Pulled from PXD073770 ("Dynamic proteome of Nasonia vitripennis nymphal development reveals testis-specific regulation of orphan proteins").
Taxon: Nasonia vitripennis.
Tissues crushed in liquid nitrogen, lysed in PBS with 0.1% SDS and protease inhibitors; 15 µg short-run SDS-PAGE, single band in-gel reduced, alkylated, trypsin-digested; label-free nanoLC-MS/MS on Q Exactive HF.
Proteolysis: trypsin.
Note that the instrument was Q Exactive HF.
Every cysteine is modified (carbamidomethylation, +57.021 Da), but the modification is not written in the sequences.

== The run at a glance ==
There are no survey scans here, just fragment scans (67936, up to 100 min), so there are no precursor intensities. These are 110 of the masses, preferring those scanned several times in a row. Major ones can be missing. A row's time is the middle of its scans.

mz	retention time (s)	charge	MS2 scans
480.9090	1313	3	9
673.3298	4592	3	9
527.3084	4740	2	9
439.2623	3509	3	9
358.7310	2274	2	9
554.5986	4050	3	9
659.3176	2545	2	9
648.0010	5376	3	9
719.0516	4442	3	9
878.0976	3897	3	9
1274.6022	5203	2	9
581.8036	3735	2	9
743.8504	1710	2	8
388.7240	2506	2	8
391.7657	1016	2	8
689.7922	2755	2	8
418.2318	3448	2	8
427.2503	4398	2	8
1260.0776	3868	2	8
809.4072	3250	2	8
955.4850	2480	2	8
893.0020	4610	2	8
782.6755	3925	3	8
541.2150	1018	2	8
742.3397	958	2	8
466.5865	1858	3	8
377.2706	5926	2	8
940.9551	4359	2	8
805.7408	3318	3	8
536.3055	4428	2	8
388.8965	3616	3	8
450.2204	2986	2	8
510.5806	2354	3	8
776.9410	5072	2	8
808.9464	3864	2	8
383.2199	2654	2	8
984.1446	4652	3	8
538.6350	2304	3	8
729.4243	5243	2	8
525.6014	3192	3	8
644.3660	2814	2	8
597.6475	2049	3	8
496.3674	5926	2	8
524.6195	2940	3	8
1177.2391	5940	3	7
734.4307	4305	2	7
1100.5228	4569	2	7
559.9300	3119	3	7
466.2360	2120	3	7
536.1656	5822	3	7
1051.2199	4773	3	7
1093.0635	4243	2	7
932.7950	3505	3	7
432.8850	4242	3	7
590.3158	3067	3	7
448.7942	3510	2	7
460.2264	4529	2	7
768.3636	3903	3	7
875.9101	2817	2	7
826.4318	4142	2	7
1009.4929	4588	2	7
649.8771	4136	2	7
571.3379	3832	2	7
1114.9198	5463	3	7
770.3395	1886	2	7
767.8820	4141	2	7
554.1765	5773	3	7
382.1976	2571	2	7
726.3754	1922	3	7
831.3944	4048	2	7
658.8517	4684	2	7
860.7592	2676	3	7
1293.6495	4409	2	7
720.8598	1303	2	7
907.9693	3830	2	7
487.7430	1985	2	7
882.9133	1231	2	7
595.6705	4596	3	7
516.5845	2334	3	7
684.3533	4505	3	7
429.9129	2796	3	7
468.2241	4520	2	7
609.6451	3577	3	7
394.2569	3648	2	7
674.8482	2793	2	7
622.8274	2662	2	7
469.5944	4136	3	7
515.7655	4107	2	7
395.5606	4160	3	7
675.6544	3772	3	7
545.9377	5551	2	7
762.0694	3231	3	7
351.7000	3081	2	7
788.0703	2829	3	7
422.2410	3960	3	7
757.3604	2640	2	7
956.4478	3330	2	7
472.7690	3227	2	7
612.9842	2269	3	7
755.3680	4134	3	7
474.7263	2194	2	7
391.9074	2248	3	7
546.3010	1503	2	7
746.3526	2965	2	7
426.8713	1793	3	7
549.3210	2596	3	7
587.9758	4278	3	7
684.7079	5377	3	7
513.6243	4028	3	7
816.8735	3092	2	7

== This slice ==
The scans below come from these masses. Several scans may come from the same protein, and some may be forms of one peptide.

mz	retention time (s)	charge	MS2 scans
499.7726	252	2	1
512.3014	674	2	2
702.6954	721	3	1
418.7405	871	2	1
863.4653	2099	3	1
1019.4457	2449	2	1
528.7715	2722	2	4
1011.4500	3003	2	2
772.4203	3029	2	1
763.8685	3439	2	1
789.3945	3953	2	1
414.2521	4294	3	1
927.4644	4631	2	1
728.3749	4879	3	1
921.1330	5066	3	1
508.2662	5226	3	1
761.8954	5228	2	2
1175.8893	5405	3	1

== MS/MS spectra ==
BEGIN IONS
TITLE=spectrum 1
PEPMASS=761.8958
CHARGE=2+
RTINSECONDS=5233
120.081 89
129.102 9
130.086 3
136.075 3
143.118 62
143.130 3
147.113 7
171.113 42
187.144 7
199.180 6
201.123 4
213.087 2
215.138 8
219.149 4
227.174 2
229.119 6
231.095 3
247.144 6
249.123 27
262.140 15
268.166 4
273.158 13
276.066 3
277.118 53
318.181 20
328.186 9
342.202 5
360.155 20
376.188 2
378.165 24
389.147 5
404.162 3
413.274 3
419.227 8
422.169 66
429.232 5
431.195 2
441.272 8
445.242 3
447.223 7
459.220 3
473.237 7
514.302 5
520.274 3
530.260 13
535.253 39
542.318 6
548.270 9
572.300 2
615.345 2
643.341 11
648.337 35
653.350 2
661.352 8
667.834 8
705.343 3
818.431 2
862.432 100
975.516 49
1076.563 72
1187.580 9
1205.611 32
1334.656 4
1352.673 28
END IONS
Annotated peaks: 862.432 y7, 120.081 immonium F, 1076.563 y9, 422.169 y3, 143.118 a2, 277.118 internal-FE, 975.516 y8, 171.113 b2, 535.253 y4, 648.337 y5, 1205.611 y10, 1352.673 y11, 249.123 internal-FE-CO, 378.165 internal-FET, 360.155 internal-FET-H2O, 318.181 b3, 262.140 y2, 530.260 b5-H2O, 643.341 b6-H2O, 328.186 internal-LVD, 548.270 b5, 129.102 y1-H2O, 215.138 internal-TL, 441.272 internal-LVDI, 419.227 a4, 661.352 b6, 667.834 y11-H2O^2, 447.223 b4, 187.144 internal-TL-CO, 147.113 y1, 199.180 internal-II-CO, 229.119 internal-DI, 247.144 internal-VF, 389.147 internal-ICD, 429.232 internal-TLVD, 342.202 internal-DII, 1334.656 y11-H2O, 201.123 internal-DI-CO, 219.149 internal-VF-CO, 404.162 y3-H2O, 276.066 internal-CD, 231.095 internal-ET, 130.086 y1-NH3, 520.274 a5, 213.087 internal-ET-H2O, 227.174 internal-II, 376.188 internal-VFE
Best candidate: AVFETLVDIICDK, very strong

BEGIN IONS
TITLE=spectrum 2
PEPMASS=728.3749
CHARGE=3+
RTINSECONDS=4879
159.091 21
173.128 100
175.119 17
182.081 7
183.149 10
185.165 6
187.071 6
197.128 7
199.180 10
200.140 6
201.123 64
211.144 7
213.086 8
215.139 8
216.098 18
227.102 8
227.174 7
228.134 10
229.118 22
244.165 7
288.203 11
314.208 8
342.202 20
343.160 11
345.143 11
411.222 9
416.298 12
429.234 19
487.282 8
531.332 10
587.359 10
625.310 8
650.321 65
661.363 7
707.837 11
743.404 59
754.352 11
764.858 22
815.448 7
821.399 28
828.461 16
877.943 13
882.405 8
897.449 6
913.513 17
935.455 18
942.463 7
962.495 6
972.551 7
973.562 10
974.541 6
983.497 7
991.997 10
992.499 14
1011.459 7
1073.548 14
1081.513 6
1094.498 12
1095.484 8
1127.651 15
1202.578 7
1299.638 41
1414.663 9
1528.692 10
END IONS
Annotated peaks: 173.128 a2, 650.321 y11^2, 201.123 b2, 743.404 y6, 1299.638 y11, 821.399 y14^2, 229.118 internal-LD, 764.858 y13^2, 342.202 internal-ILD, 429.234 b4, 935.455 y16^2, 913.513 y8, 175.119 y1, 1073.548 y9, 992.499 y17^2 M+1, 877.943 y15^2, 416.298 y3, 288.203 y2, 707.837 y12^2, 343.160 internal-IND, 991.997 y17^2, 199.180 internal-IL-CO, 183.149 internal-LP-CO, 228.134 internal-IN, 1414.663 y12, 411.222 b4-H2O, 227.102 internal-PE, 314.208 b3, 213.086 internal-DP, 227.174 internal-IL, 211.144 internal-LP, 1202.578 y10, 200.140 y3-NH3^2
Best candidate: SILDIINDPECGLPDDKLR, very strong
Further peaks fit a co-eluting peptide: NPGGWLEQETYY [z=2] - 182.081 y1, 345.143 y2, 625.310 b6, 754.352 b7, 882.405 b8, 1011.459 b9

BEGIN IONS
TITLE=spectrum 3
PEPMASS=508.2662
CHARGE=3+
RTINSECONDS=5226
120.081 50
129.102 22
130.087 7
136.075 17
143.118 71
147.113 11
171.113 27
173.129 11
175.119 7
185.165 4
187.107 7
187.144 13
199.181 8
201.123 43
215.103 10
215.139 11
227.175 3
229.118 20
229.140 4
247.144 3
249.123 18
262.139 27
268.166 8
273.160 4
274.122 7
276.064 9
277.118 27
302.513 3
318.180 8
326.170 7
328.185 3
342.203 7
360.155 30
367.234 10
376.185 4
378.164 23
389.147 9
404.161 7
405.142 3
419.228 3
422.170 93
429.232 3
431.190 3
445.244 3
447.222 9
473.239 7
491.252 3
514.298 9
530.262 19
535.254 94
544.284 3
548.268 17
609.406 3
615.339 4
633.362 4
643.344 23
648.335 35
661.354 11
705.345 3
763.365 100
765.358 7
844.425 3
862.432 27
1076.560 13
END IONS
Same neutral mass as scan 1, at another charge and at about the same time. Shared peaks include that scan's b6, y1, y2, y3, y4, y5, y7 and y9.
Annotated peaks: 763.365 y6, 535.254 y4, 422.170 y3, 143.118 a2, 120.081 immonium F, 201.123 internal-DI-CO, 648.335 y5, 360.155 internal-FET-H2O, 262.139 y2, 171.113 b2, 862.432 y7, 277.118 internal-FE, 378.164 internal-FET, 643.344 b6-H2O, 129.102 y1-H2O, 229.118 internal-DI, 530.262 b5-H2O, 249.123 internal-FE-CO, 548.268 b5, 187.144 internal-TL-CO, 1076.560 y9, 147.113 y1, 215.139 internal-TL, 661.354 b6, 215.103 internal-VD, 447.222 b4, 276.064 internal-CD, 389.147 internal-ICD, 199.181 internal-II-CO, 318.180 b3, 187.107 internal-VD-CO, 342.203 internal-DII, 130.087 y1-NH3, 404.161 y3-H2O, 274.122 internal-IC, 633.362 a6, 376.185 internal-VFE, 405.142 y3-NH3, 419.228 a4, 491.252 internal-FETL, 227.175 internal-II, 328.185 internal-LVD, 247.144 internal-VF, 429.232 internal-TLVD, 844.425 y7-H2O
Best candidate: AVFETLVDIICDK, very strong

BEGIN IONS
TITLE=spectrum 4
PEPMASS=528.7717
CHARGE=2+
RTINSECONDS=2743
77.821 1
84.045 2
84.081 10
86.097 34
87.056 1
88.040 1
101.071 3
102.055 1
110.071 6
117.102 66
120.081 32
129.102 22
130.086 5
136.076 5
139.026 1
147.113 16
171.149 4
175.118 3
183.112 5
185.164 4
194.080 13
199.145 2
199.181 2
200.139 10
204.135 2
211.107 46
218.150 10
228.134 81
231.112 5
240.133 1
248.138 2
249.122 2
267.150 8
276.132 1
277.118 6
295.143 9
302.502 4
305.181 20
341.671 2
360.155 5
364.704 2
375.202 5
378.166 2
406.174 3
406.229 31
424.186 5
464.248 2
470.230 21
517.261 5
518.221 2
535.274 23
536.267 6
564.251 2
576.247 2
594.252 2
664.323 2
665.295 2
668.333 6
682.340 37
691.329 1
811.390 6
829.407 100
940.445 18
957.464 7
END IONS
Annotated peaks: 829.407 y7, 228.134 b2, 211.107 b2-NH3, 682.340 y6, 120.081 immonium F, 406.229 y4, 535.274 y5, 129.102 y1-H2O, 470.230 y8-H2O^2, 305.181 y3, 940.445 y8-NH3, 147.113 y1, 200.139 a2, 218.150 y2, 84.081 immonium K-NH3, 295.143 internal-FF, 267.150 internal-FF-CO, 957.464 y8, 277.118 internal-FE, 811.390 y7-H2O, 424.186 internal-FFE, 360.155 internal-FET-H2O, 517.261 y5-H2O, 375.202 b3, 130.086 y1-NH3, 406.174 internal-FFE-H2O, 101.071 immonium Q, 378.166 internal-FET, 341.671 y6^2, 664.323 y6-H2O, 248.138 internal-QF-CO, 84.045 immonium E-H2O, 249.122 internal-FE-CO, 276.132 internal-QF, 102.055 immonium E
Best candidate: VQFFETSAK, very strong

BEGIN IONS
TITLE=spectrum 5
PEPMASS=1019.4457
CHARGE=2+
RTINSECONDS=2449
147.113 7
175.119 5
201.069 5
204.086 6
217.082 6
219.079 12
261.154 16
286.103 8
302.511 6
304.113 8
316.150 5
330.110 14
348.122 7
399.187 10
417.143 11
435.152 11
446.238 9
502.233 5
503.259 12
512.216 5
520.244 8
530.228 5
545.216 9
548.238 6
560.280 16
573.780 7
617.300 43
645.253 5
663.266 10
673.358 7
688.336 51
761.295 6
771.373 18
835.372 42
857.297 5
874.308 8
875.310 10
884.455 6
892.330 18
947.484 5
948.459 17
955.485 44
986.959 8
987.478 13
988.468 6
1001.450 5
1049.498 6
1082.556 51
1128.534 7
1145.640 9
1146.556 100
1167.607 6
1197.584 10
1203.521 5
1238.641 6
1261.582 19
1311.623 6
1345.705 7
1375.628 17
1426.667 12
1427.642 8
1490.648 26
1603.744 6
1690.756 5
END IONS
Annotated peaks: 1146.556 y12, 688.336 y8, 1082.556 y12-CH4SO, 617.300 y7, 835.372 y9, 1490.648 y15, 1261.582 y13, 771.373 y9-CH4SO, 892.330 b8, 948.459 y10, 1375.628 y14, 560.280 y6, 261.154 y2, 330.110 b3-H2O, 219.079 b2, 503.259 y5, 417.143 b4-H2O, 435.152 b4, 663.266 b6, 875.310 b8-NH3, 1197.584 y13-CH4SO, 446.238 y4, 286.103 internal-SES-H2O, 304.113 internal-SES, 520.244 a5, 348.122 b3, 1128.534 y12-H2O, 147.113 y1, 573.780 y12^2, 217.082 internal-SE, 884.455 y10-CH4SO, 1603.744 y16, 1049.498 y11, 1311.623 y14-CH4SO, 548.238 b5, 530.228 b5-H2O, 201.069 b2-H2O, 1203.521 b11, 645.253 b6-H2O, 316.150 internal-SLD, 1690.756 y17
Best candidate: MSESLDNDPTLM(ox)AGGGGQNK, very strong

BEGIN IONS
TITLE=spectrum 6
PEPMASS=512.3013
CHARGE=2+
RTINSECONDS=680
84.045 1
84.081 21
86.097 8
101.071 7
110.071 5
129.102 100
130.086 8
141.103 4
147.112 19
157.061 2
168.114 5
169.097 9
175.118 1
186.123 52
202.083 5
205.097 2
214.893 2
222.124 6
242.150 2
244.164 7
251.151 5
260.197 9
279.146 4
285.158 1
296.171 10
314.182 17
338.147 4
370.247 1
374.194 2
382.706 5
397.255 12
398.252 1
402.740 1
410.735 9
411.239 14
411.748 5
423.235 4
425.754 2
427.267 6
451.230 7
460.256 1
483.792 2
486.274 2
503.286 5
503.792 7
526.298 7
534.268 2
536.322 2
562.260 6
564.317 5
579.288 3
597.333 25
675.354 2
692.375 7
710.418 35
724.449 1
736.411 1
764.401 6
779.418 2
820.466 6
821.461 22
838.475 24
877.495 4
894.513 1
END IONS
Annotated peaks: 129.102 y1-H2O, 186.123 b2, 710.418 y6, 597.333 y5, 838.475 y7, 84.081 immonium K-NH3, 147.112 y1, 314.182 b3, 397.255 y3, 296.171 b3-H2O, 169.097 b2-NH3, 260.197 y2, 410.735 y7-H2O^2, 130.086 y1-NH3, 86.097 immonium L/I, 503.792 precursor-NH3^2, 101.071 immonium Q, 526.298 y4, 451.230 internal-LAEH, 427.267 b4, 820.466 y7-H2O, 764.401 b7, 251.151 internal-HL, 110.071 immonium H, 382.706 b7^2, 168.114 b2-H2O, 338.147 internal-AEH, 877.495 b8, 483.792 y8^2, 242.150 internal-QL, 374.194 b7-NH3^2, 84.045 immonium E-H2O, 736.411 a7, 370.247 internal-KQL
Best candidate: GKQLAEHLK, very strong

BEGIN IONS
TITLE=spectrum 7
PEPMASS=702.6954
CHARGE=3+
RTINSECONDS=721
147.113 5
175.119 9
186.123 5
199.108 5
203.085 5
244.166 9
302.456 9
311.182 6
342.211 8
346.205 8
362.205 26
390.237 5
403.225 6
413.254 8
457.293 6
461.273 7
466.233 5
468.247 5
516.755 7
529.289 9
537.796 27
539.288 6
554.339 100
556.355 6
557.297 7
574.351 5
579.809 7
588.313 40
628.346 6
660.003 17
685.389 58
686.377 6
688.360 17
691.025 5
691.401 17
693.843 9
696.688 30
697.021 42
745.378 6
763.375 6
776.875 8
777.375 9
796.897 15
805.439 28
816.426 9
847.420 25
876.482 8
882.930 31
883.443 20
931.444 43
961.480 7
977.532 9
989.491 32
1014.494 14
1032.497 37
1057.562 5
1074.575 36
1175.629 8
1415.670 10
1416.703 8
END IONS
Annotated peaks: 554.339 y5, 931.444 b11, 697.021 precursor-NH3^3, 588.313 y11^2, 1032.497 b12, 1074.575 y10, 989.491 y21^2, 882.930 y18^2, 696.688 precursor-H2O^3, 805.439 y7, 537.796 y10^2, 847.420 y17^2, 691.401 y6, 688.360 b8, 796.897 y16^2, 1014.494 b12-H2O, 1415.670 b16, 816.426 b10, 244.166 y2, 777.375 b17^2 M+1, 529.289 y10-NH3^2, 977.532 y9, 876.482 y8, 776.875 b17^2, 413.254 b5, 342.211 b4, 346.205 y6^2, 1175.629 y11, 516.755 b12^2, 579.809 y11-NH3^2, 745.378 b9, 403.225 y7^2, 311.182 internal-PGR, 457.293 y4, 199.108 internal-TP, 1057.562 y10-NH3, 466.233 b11^2, 186.123 b2, 147.113 y1
Best candidate: KGGVATSSGADTPTANHPGRPK, very strong

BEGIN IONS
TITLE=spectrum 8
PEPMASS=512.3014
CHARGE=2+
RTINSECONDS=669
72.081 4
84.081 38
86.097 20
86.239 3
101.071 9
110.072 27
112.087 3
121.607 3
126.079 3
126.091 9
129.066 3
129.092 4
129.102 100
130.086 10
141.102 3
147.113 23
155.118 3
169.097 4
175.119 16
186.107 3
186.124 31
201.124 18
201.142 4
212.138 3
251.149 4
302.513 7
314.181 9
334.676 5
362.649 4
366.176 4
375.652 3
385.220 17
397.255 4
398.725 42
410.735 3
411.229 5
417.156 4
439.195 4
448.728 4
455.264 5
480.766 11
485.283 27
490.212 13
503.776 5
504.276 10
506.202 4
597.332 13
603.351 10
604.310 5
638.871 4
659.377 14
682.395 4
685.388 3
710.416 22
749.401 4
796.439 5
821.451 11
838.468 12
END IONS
Same precursor as scan 6 and at about the same time. Recurring here: scan 6's b2, b3, y1, y3, y5, y6 and y7.
Annotated peaks: 129.102 y1-H2O, 84.081 immonium K-NH3, 186.124 b2, 110.072 immonium H, 147.113 y1, 710.416 y6, 86.097 immonium L/I, 597.332 y5, 838.468 y7, 821.451 y7-NH3, 130.086 y1-NH3, 101.071 immonium Q, 314.181 b3, 411.229 y7-NH3^2, 169.097 b2-NH3, 397.255 y3, 410.735 y7-H2O^2
Best candidate: GKQLAEHLK, very strong

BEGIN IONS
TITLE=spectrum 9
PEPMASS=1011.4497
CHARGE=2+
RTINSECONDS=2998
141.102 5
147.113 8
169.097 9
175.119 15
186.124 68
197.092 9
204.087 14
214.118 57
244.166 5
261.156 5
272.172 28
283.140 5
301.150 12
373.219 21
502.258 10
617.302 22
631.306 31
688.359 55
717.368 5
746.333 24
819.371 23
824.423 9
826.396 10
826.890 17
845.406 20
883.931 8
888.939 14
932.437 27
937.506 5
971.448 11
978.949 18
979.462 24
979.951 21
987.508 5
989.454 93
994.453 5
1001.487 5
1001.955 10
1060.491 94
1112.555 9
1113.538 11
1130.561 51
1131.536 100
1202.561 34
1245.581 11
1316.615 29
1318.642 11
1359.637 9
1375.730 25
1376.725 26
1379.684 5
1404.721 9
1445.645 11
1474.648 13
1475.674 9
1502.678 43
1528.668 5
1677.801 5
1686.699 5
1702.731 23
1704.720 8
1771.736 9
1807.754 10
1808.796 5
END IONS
Against scan 5, the neutral mass is about 15.99 Da lighter. Shared peaks include that scan's y1, y2 and y7. Shifted by that mass: that scan's y9 to 819.371, y12 to 1130.561, y13 to 1245.581, y14 to 1359.637, y15 to 1474.648.
Annotated peaks: 1130.561 y12, 819.371 y9, 617.302 y7, 1474.648 y15, 1245.581 y13, 1113.538 y12-NH3, 1359.637 y14, 1112.555 y12-H2O, 147.113 y1, 261.156 y2
Best candidate: MSESLDNDPTLMAGGGGQNK, strong

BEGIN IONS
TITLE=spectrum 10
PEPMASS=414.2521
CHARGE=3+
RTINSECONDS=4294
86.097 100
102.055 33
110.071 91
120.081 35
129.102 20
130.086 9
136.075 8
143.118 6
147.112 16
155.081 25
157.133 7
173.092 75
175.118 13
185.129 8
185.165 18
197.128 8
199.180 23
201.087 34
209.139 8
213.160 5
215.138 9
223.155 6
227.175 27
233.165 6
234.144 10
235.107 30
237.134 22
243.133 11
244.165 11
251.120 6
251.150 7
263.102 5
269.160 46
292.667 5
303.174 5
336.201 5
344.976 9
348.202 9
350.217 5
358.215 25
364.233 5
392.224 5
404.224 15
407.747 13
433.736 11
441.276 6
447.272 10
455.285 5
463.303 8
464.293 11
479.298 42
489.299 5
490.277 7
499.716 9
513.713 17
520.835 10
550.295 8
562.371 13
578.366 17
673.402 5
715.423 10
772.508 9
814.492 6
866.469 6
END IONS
Annotated peaks: 86.097 immonium L/I, 110.071 immonium H, 173.092 a2, 269.160 y2, 479.298 y4, 201.087 b2, 102.055 immonium E, 227.175 internal-LL, 358.215 y6^2, 199.180 internal-LL-CO, 237.134 internal-VH, 185.165 internal-LV-CO, 578.366 y5, 407.747 y7^2, 243.133 internal-EL, 464.293 y8^2, 520.835 y9^2, 715.423 y6, 447.272 internal-HVPI, 215.138 internal-EL-CO, 348.202 internal-PIH, 197.128 internal-VP, 463.303 internal-LLVH, 209.139 internal-VH-CO, 251.150 y2-H2O, 814.492 y7, 336.201 internal-VHV, 213.160 internal-LV, 364.233 y3-H2O, 350.217 internal-LVH, 455.285 internal-ELLV
Best candidate: AELLVHVPIHI, very strong

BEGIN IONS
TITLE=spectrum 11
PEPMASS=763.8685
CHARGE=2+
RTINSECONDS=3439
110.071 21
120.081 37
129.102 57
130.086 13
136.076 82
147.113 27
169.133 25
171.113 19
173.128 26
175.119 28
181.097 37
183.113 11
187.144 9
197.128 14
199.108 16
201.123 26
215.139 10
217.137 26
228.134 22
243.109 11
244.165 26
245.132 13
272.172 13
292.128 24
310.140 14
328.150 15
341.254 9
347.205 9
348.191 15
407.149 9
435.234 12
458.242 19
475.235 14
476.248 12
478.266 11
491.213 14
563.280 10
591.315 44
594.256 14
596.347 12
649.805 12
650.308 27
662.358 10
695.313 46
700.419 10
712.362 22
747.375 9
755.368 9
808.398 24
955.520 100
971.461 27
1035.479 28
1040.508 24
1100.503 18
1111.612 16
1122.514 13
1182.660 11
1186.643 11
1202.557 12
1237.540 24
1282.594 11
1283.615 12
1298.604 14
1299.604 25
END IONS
Annotated peaks: 136.076 immonium Y, 695.313 y6, 175.119 y1, 650.308 y11^2 M+1, 971.461 y8, 1299.604 y11 M+1, 808.398 y7, 228.134 b2, 1100.503 y9, 328.150 internal-PTE, 491.213 internal-PTEY, 1298.604 y11, 310.140 internal-PTE-H2O, 649.805 y11^2
Best candidate: LNPTEYITSTACR via the M+1 peak, strong

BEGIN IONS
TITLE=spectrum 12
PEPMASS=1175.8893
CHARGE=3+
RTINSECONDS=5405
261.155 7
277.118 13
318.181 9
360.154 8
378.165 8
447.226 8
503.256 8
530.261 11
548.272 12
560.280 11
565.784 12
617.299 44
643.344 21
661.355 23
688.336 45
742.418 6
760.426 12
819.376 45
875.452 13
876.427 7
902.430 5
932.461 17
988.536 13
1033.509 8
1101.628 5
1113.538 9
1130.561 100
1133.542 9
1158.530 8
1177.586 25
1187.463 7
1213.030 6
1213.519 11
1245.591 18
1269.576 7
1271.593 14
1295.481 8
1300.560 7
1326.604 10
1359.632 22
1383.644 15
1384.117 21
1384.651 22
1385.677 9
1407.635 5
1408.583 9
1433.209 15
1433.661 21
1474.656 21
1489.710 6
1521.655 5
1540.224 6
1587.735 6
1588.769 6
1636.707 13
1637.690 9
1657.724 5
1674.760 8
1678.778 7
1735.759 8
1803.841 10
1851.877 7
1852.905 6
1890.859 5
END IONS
Compared with scan 9, the neutral mass is about 1503.76 Da heavier. Recurring here: that scan's y2, y7, y9, y12, y13, y14 and y15.
Annotated peaks: 1130.561 y12, 819.376 y9, 688.336 y8, 617.299 y7, 661.355 b6, 1359.632 y14, 1474.656 y15, 643.344 b6-H2O, 1245.591 y13, 932.461 y10, 1383.644 y26^2, 875.452 b8, 277.118 internal-FE, 988.536 b9, 548.272 b5, 565.784 y12^2, 760.426 b7, 560.280 y6, 530.261 b5-H2O, 1803.841 y18, 318.181 b3, 1113.538 y12-NH3, 378.165 internal-FET, 1674.760 y17, 360.154 internal-FET-H2O, 447.226 b4, 503.256 y5, 1033.509 y11, 1269.576 y24^2, 261.155 y2, 1851.877 b16, 1213.030 y23^2, 1540.224 y29^2, 1587.735 y16, 742.418 b7-H2O, 1489.710 y28^2, 1101.628 b10, 1890.859 y19
Best candidate: AVFETLVDIICDKMSESLDNDPTLMAGGGGQNK, very strong

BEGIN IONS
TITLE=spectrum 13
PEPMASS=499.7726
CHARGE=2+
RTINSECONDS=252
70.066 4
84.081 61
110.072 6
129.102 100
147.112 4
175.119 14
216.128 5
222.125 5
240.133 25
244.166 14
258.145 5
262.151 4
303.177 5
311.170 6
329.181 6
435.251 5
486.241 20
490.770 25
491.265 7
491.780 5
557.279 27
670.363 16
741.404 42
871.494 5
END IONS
Annotated peaks: 84.081 immonium K-NH3, 741.404 y7, 557.279 y5, 490.770 precursor-H2O^2, 240.133 b2-H2O, 486.241 y4, 670.363 y6, 175.119 y1, 311.170 b3-H2O, 110.072 immonium H, 329.181 b3, 435.251 y8^2, 258.145 b2, 262.151 y2
Best candidate: EKALASHSR, very strong

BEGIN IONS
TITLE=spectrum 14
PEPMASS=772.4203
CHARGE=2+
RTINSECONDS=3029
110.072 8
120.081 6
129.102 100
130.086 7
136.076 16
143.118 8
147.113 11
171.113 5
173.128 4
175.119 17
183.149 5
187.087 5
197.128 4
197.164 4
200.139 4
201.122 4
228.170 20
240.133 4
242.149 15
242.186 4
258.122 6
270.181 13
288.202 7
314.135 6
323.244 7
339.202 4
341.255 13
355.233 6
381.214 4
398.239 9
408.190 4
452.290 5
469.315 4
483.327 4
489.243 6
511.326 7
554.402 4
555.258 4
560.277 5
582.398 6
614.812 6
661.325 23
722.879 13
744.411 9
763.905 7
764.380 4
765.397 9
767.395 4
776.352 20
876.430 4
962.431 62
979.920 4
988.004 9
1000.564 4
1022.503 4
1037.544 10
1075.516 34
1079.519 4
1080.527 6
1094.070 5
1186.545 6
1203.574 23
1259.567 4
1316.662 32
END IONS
Annotated peaks: 962.431 y8, 1075.516 y9, 1316.662 y11, 1203.574 y10, 661.325 y6, 228.170 b2, 776.352 y7, 175.119 y1, 242.149 internal-LQ, 722.879 y12^2, 341.255 b3, 323.244 b3-H2O, 763.905 precursor-NH3^2, 1186.545 y10-NH3, 355.233 internal-LQI, 582.398 b5, 489.243 y4, 560.277 y5, 452.290 b4-NH3, 242.186 internal-KL, 469.315 b4, 483.327 internal-KLQI, 554.402 a5
Best candidate: VKLQIWDTAGQER, strong

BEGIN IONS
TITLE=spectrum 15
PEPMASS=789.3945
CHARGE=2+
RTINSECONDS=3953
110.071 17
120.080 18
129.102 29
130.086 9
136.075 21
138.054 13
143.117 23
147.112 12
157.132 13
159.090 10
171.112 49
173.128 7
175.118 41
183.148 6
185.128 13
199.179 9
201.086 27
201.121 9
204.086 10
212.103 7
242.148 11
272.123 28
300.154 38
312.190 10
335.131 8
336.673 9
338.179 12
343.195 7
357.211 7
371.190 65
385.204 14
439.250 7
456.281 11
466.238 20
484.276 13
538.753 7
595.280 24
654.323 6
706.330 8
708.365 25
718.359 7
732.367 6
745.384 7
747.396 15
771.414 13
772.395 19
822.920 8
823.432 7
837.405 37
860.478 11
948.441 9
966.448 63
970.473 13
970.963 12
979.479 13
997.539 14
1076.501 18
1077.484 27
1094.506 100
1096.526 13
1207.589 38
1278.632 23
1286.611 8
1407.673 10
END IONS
Annotated peaks: 1094.506 y8, 371.190 b4, 966.448 y7, 171.112 b2, 175.118 y1, 300.154 b3, 1207.589 y9, 837.405 y6, 272.123 internal-AEA, 1077.484 y8-NH3, 201.086 internal-AE, 708.365 y5, 595.280 y4, 143.117 a2, 1278.632 y10, 136.075 immonium Y, 466.238 y3, 1076.501 y8-H2O, 385.204 internal-AEAI, 185.128 internal-AI, 484.276 b5, 157.132 internal-AI-CO, 338.179 y2, 456.281 a5, 242.148 internal-IQ, 1407.673 y11, 948.441 y7-H2O, 343.195 a4, 538.753 y8-H2O^2
Best candidate: VAEAIQEELEQYR, very strong

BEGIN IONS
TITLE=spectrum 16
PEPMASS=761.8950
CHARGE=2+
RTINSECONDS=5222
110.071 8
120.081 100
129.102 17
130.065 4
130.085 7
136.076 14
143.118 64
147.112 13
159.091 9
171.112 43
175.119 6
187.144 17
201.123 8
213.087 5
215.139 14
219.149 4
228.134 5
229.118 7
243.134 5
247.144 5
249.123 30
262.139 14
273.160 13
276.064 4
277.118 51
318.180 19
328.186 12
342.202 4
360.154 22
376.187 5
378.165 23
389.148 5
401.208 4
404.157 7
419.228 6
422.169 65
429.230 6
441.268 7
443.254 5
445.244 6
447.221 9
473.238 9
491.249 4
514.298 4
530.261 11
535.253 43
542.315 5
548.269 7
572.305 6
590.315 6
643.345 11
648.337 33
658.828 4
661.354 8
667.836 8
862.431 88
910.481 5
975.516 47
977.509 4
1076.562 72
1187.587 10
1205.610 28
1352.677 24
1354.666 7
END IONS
The same neutral mass as scan 3, at another charge and at about the same time. The peaks in common include scan 3's b6, y1, y2, y3, y4, y5, y7 and y9.
Annotated peaks: 120.081 immonium F, 862.431 y7, 1076.562 y9, 422.169 y3, 143.118 a2, 277.118 internal-FE, 975.516 y8, 171.112 b2, 535.253 y4, 648.337 y5, 249.123 internal-FE-CO, 1205.610 y10, 1352.677 y11, 378.165 internal-FET, 360.154 internal-FET-H2O, 318.180 b3, 187.144 internal-TL-CO, 129.102 y1-H2O, 262.139 y2, 215.139 internal-TL, 147.112 y1, 328.186 internal-LVD, 643.345 b6-H2O, 530.261 b5-H2O, 1187.587 y10-H2O, 447.221 b4, 667.836 y11-H2O^2, 201.123 internal-DI-CO, 661.354 b6, 404.157 y3-H2O, 441.268 internal-LVDI, 548.269 b5, 130.085 y1-NH3, 229.118 internal-DI, 419.228 a4, 429.230 internal-TLVD, 376.187 internal-VFE, 247.144 internal-VF, 389.148 internal-ICD, 491.249 internal-FETL, 219.149 internal-VF-CO, 342.202 internal-DII, 276.064 internal-CD
Best candidate: AVFETLVDIICDK, very strong

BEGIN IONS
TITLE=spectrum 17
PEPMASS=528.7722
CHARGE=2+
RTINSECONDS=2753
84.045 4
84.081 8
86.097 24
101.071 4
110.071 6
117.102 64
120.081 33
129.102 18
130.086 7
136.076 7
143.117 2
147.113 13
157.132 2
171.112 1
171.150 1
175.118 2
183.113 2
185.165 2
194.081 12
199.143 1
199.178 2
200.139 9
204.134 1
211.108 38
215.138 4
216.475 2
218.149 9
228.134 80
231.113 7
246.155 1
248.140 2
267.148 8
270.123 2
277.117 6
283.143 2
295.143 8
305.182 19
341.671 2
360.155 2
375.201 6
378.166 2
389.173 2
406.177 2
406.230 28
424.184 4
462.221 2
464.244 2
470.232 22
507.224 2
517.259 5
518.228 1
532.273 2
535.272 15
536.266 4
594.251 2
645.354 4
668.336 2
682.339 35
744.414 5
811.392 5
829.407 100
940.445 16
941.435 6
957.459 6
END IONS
The same precursor as scan 4 and at about the same time. Shared peaks include scan 4's y2, y3, y4, y5, y6, y6^2, y7 and y8.
Annotated peaks: 829.407 y7, 228.134 b2, 211.108 b2-NH3, 682.339 y6, 120.081 immonium F, 406.230 y4, 470.232 y8-H2O^2, 305.182 y3, 129.102 y1-H2O, 940.445 y8-NH3, 535.272 y5, 147.113 y1, 200.139 a2, 218.149 y2, 267.148 internal-FF-CO, 295.143 internal-FF, 84.081 immonium K-NH3, 130.086 y1-NH3, 277.117 internal-FE, 375.201 b3, 957.459 y8, 517.259 y5-H2O, 811.392 y7-H2O, 84.045 immonium E-H2O, 424.184 internal-FFE, 101.071 immonium Q, 341.671 y6^2, 406.177 internal-FFE-H2O, 378.166 internal-FET, 360.155 internal-FET-H2O
Best candidate: VQFFETSAK, very strong

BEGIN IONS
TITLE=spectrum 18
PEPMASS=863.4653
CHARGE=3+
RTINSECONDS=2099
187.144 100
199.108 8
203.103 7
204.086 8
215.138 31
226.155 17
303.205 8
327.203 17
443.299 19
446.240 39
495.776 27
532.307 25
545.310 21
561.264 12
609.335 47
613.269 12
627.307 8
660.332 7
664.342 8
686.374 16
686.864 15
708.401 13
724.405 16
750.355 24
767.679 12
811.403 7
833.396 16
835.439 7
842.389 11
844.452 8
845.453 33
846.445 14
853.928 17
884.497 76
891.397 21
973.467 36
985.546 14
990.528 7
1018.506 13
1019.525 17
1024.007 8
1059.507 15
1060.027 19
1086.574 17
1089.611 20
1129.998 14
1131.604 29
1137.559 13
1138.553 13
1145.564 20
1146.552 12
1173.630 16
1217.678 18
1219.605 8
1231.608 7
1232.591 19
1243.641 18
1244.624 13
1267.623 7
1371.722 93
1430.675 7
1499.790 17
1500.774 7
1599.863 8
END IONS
Annotated peaks: 1371.722 y13, 884.497 y8, 609.335 b12^2, 446.240 b9^2, 1131.604 y22^2, 495.776 b10^2, 545.310 b11^2, 1089.611 b11, 1217.678 b12, 327.203 b3, 1499.790 y14, 1173.630 y11, 686.374 y13^2, 985.546 y9, 708.401 b14^2, 199.108 b2, 844.452 b17-NH3^2, 990.528 b10
Best candidate: TPKPTGATHVVQPTSTTPQGVTNLR, strong

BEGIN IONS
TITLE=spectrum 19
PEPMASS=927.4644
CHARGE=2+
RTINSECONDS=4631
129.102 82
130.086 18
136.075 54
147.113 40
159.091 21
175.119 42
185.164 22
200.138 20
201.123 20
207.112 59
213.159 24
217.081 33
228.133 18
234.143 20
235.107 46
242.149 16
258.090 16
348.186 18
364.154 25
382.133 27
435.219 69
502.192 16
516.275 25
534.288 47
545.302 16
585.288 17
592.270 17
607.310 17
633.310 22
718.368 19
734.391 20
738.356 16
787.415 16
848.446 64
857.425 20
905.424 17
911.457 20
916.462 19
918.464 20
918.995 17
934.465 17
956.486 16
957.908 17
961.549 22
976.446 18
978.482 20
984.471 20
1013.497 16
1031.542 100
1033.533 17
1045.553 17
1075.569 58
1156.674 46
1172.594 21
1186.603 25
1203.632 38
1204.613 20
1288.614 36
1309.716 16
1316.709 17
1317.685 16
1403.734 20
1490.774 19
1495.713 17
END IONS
Annotated peaks: 129.102 y1-H2O, 435.219 y4, 848.446 y8, 207.112 a2, 1075.569 y10, 534.288 y5, 235.107 b2, 147.113 y1, 1203.632 y11, 364.154 b3, 516.275 y5-H2O, 1186.603 y11-NH3, 734.391 y7, 918.464 precursor-H2O^2, 234.143 y2, 1403.734 y13, 1490.774 y14, 348.186 y3, 130.086 y1-NH3, 1316.709 y12
Best candidate: SFESSLQNINSIVSNSK, very strong

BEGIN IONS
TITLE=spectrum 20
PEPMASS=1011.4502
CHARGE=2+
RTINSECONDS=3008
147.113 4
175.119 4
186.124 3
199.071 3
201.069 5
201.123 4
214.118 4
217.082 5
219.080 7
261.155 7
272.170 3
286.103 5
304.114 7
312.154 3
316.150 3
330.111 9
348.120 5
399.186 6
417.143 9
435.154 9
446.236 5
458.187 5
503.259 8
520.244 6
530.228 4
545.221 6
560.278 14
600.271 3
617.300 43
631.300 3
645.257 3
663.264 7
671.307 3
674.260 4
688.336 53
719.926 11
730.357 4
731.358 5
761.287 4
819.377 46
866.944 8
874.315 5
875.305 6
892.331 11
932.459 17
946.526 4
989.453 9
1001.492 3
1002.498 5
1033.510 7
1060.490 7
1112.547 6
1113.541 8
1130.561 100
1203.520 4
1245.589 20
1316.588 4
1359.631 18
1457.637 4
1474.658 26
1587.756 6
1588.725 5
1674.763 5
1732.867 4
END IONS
The same precursor as scan 9 and at about the same time. Shared peaks include scan 9's y1, y2, y7, y9, y12, y13, y14 and y15.
Annotated peaks: 1130.561 y12, 688.336 y8, 819.377 y9, 617.300 y7, 1474.658 y15, 1245.589 y13, 1359.631 y14, 932.459 y10, 560.278 y6, 892.331 b8, 330.111 b3-H2O, 435.154 b4, 417.143 b4-H2O, 503.259 y5, 1113.541 y12-NH3, 304.114 internal-SES, 1033.510 y11, 219.080 b2, 663.264 b6, 261.155 y2, 1112.547 y12-H2O, 875.305 b8-NH3, 446.236 y4, 1674.763 y17, 348.120 b3, 286.103 internal-SES-H2O, 201.069 b2-H2O, 217.082 internal-SE, 458.187 internal-LDND, 1203.520 b11, 1457.637 y15-NH3, 530.228 b5-H2O, 201.123 internal-SL, 147.113 y1, 645.257 b6-H2O, 600.271 y7-NH3, 316.150 internal-SLD, 671.307 y8-NH3, 199.071 internal-SE-H2O
Best candidate: MSESLDNDPTLMAGGGGQNK, very strong

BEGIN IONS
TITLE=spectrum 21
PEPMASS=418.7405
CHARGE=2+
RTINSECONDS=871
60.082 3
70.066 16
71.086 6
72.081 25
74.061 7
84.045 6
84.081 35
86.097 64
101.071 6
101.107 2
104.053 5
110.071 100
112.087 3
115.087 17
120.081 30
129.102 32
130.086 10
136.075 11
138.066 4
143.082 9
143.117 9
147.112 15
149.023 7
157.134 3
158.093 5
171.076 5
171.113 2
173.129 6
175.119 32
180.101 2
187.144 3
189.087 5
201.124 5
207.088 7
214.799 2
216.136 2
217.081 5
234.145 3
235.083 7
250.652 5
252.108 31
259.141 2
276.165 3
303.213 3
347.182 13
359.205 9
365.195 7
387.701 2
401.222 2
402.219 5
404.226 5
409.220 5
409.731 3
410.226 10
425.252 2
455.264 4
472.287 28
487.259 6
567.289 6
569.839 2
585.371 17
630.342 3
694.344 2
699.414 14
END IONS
Annotated peaks: 110.071 immonium H, 86.097 immonium L/I, 175.119 y1, 252.108 b2, 472.287 y4, 72.081 immonium V, 585.371 y5, 70.066 immonium P, 699.414 y6, 347.182 b3-H2O, 410.226 precursor-NH3^2, 235.083 b2-NH3, 74.061 immonium T, 365.195 b3, 173.129 internal-VT-CO, 201.124 internal-VT, 158.093 y1-NH3, 455.264 y4-NH3, 409.731 precursor-H2O^2, 276.165 y2, 112.087 immonium R-NH3, 259.141 y2-NH3
Best candidate: HNLPVTR, very strong

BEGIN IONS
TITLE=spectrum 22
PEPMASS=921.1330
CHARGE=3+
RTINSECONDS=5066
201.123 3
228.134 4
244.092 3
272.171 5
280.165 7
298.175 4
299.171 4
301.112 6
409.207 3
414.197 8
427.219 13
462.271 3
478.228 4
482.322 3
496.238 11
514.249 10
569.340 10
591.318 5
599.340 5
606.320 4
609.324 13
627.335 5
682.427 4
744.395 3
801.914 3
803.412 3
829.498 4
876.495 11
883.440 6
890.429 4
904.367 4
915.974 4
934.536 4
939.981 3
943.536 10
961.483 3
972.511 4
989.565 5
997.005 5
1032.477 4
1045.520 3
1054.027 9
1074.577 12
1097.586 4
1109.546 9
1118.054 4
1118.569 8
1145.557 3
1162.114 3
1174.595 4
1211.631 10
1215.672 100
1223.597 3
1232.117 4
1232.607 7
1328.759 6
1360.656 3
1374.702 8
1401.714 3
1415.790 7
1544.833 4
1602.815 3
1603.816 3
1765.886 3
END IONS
Annotated peaks: 1074.577 y9, 1211.631 y10, 943.536 y8, 569.340 y5, 1054.027 y17^2, 1109.546 y18-NH3^2, 414.197 b4, 1374.702 y11, 280.165 internal-ISP-H2O, 301.112 internal-GQD, 883.440 y22^3, 997.005 y16^2, 272.171 y2, 1118.054 y18^2, 1174.595 y19^2, 829.498 y7, 299.171 b3, 298.175 internal-ISP, 1232.117 y20^2, 682.427 y6, 606.320 y10^2, 1765.886 y14, 1603.816 y13 M+1, 744.395 y12^2, 1045.520 y17-NH3^2, 1602.815 y13, 801.914 y13^2, 939.981 y15^2, 1223.597 y20-NH3^2
Best candidate: IGQDLQNNLYDIYHMNFISPIPR, very strong

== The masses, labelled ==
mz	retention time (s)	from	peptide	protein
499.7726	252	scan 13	EKALASHSR	C2H2-type domain-containing protein (A0A7M7Q2P7)
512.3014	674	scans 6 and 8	GKQLAEHLK	Ras-related protein Rab-3 (A0A7M7H8Q5)
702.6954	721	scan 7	KGGVATSSGADTPTANHPGRPK	C2H2-type domain-containing protein (A0A7M7Q2P7)
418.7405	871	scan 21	HNLPVTR	Protein sly1 homolog (A0A7M7PYG7)
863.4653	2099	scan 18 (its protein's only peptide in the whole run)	TPKPTGATHVVQPTSTTPQGVTNLR	C2H2-type domain-containing protein (A0A7M7IZY6) (rests on one peptide)
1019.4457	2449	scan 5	MSESLDNDPTLM(ox)AGGGGQNK	Ras-related protein Rab-3 (A0A7M7H8Q5)
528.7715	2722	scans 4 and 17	VQFFETSAK	Ras-related protein Rab-3 (A0A7M7H8Q5)
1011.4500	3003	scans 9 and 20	MSESLDNDPTLMAGGGGQNK	Ras-related protein Rab-3 (A0A7M7H8Q5)
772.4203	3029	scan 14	VKLQIWDTAGQER	Ras-related protein Rab-3 (A0A7M7H8Q5)
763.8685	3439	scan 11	LNPTEYITSTACR via the M+1 peak	SWI/SNF complex subunit SMARCC2 (A0A7M7H7W5)
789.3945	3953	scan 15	VAEAIQEELEQYR	Protein sly1 homolog (A0A7M7PYG7)
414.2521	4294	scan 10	AELLVHVPIHI	C2H2-type domain-containing protein (A0A7M7Q2P7)
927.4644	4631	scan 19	SFESSLQNINSIVSNSK	C2H2-type domain-containing protein (A0A7M7Q2P7)
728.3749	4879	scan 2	SILDIINDPECGLPDDKLR	Protein sly1 homolog (A0A7M7PYG7)
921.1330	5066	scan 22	IGQDLQNNLYDIYHMNFISPIPR	Protein sly1 homolog (A0A7M7PYG7)
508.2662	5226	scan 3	AVFETLVDIICDK	Ras-related protein Rab-3 (A0A7M7H8Q5)
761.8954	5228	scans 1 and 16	AVFETLVDIICDK	Ras-related protein Rab-3 (A0A7M7H8Q5)
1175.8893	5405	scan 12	AVFETLVDIICDKMSESLDNDPTLMAGGGGQNK	Ras-related protein Rab-3 (A0A7M7H8Q5)

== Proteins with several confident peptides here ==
- Scans 1, 3, 4, 5, 6, 8, 9, 12, 14, 16, 17 and 20: 6 peptides of Ras-related protein Rab-3 (A0A7M7H8Q5). These scans cover residues 108-120, 187-204 and 211-243 of its 261 residues.
- Scans 2, 15, 21 and 22: 4 peptides of Protein sly1 homolog (A0A7M7PYG7). These scans cover residues 91-113, 322-334, 423-441 and 527-533 of its 631 residues.
- Scans 7, 10, 13 and 19: 4 peptides of C2H2-type domain-containing protein (A0A7M7Q2P7). These scans cover residues 295-303, 737-753, 772-793 and 1110-1120 of its 1120 residues.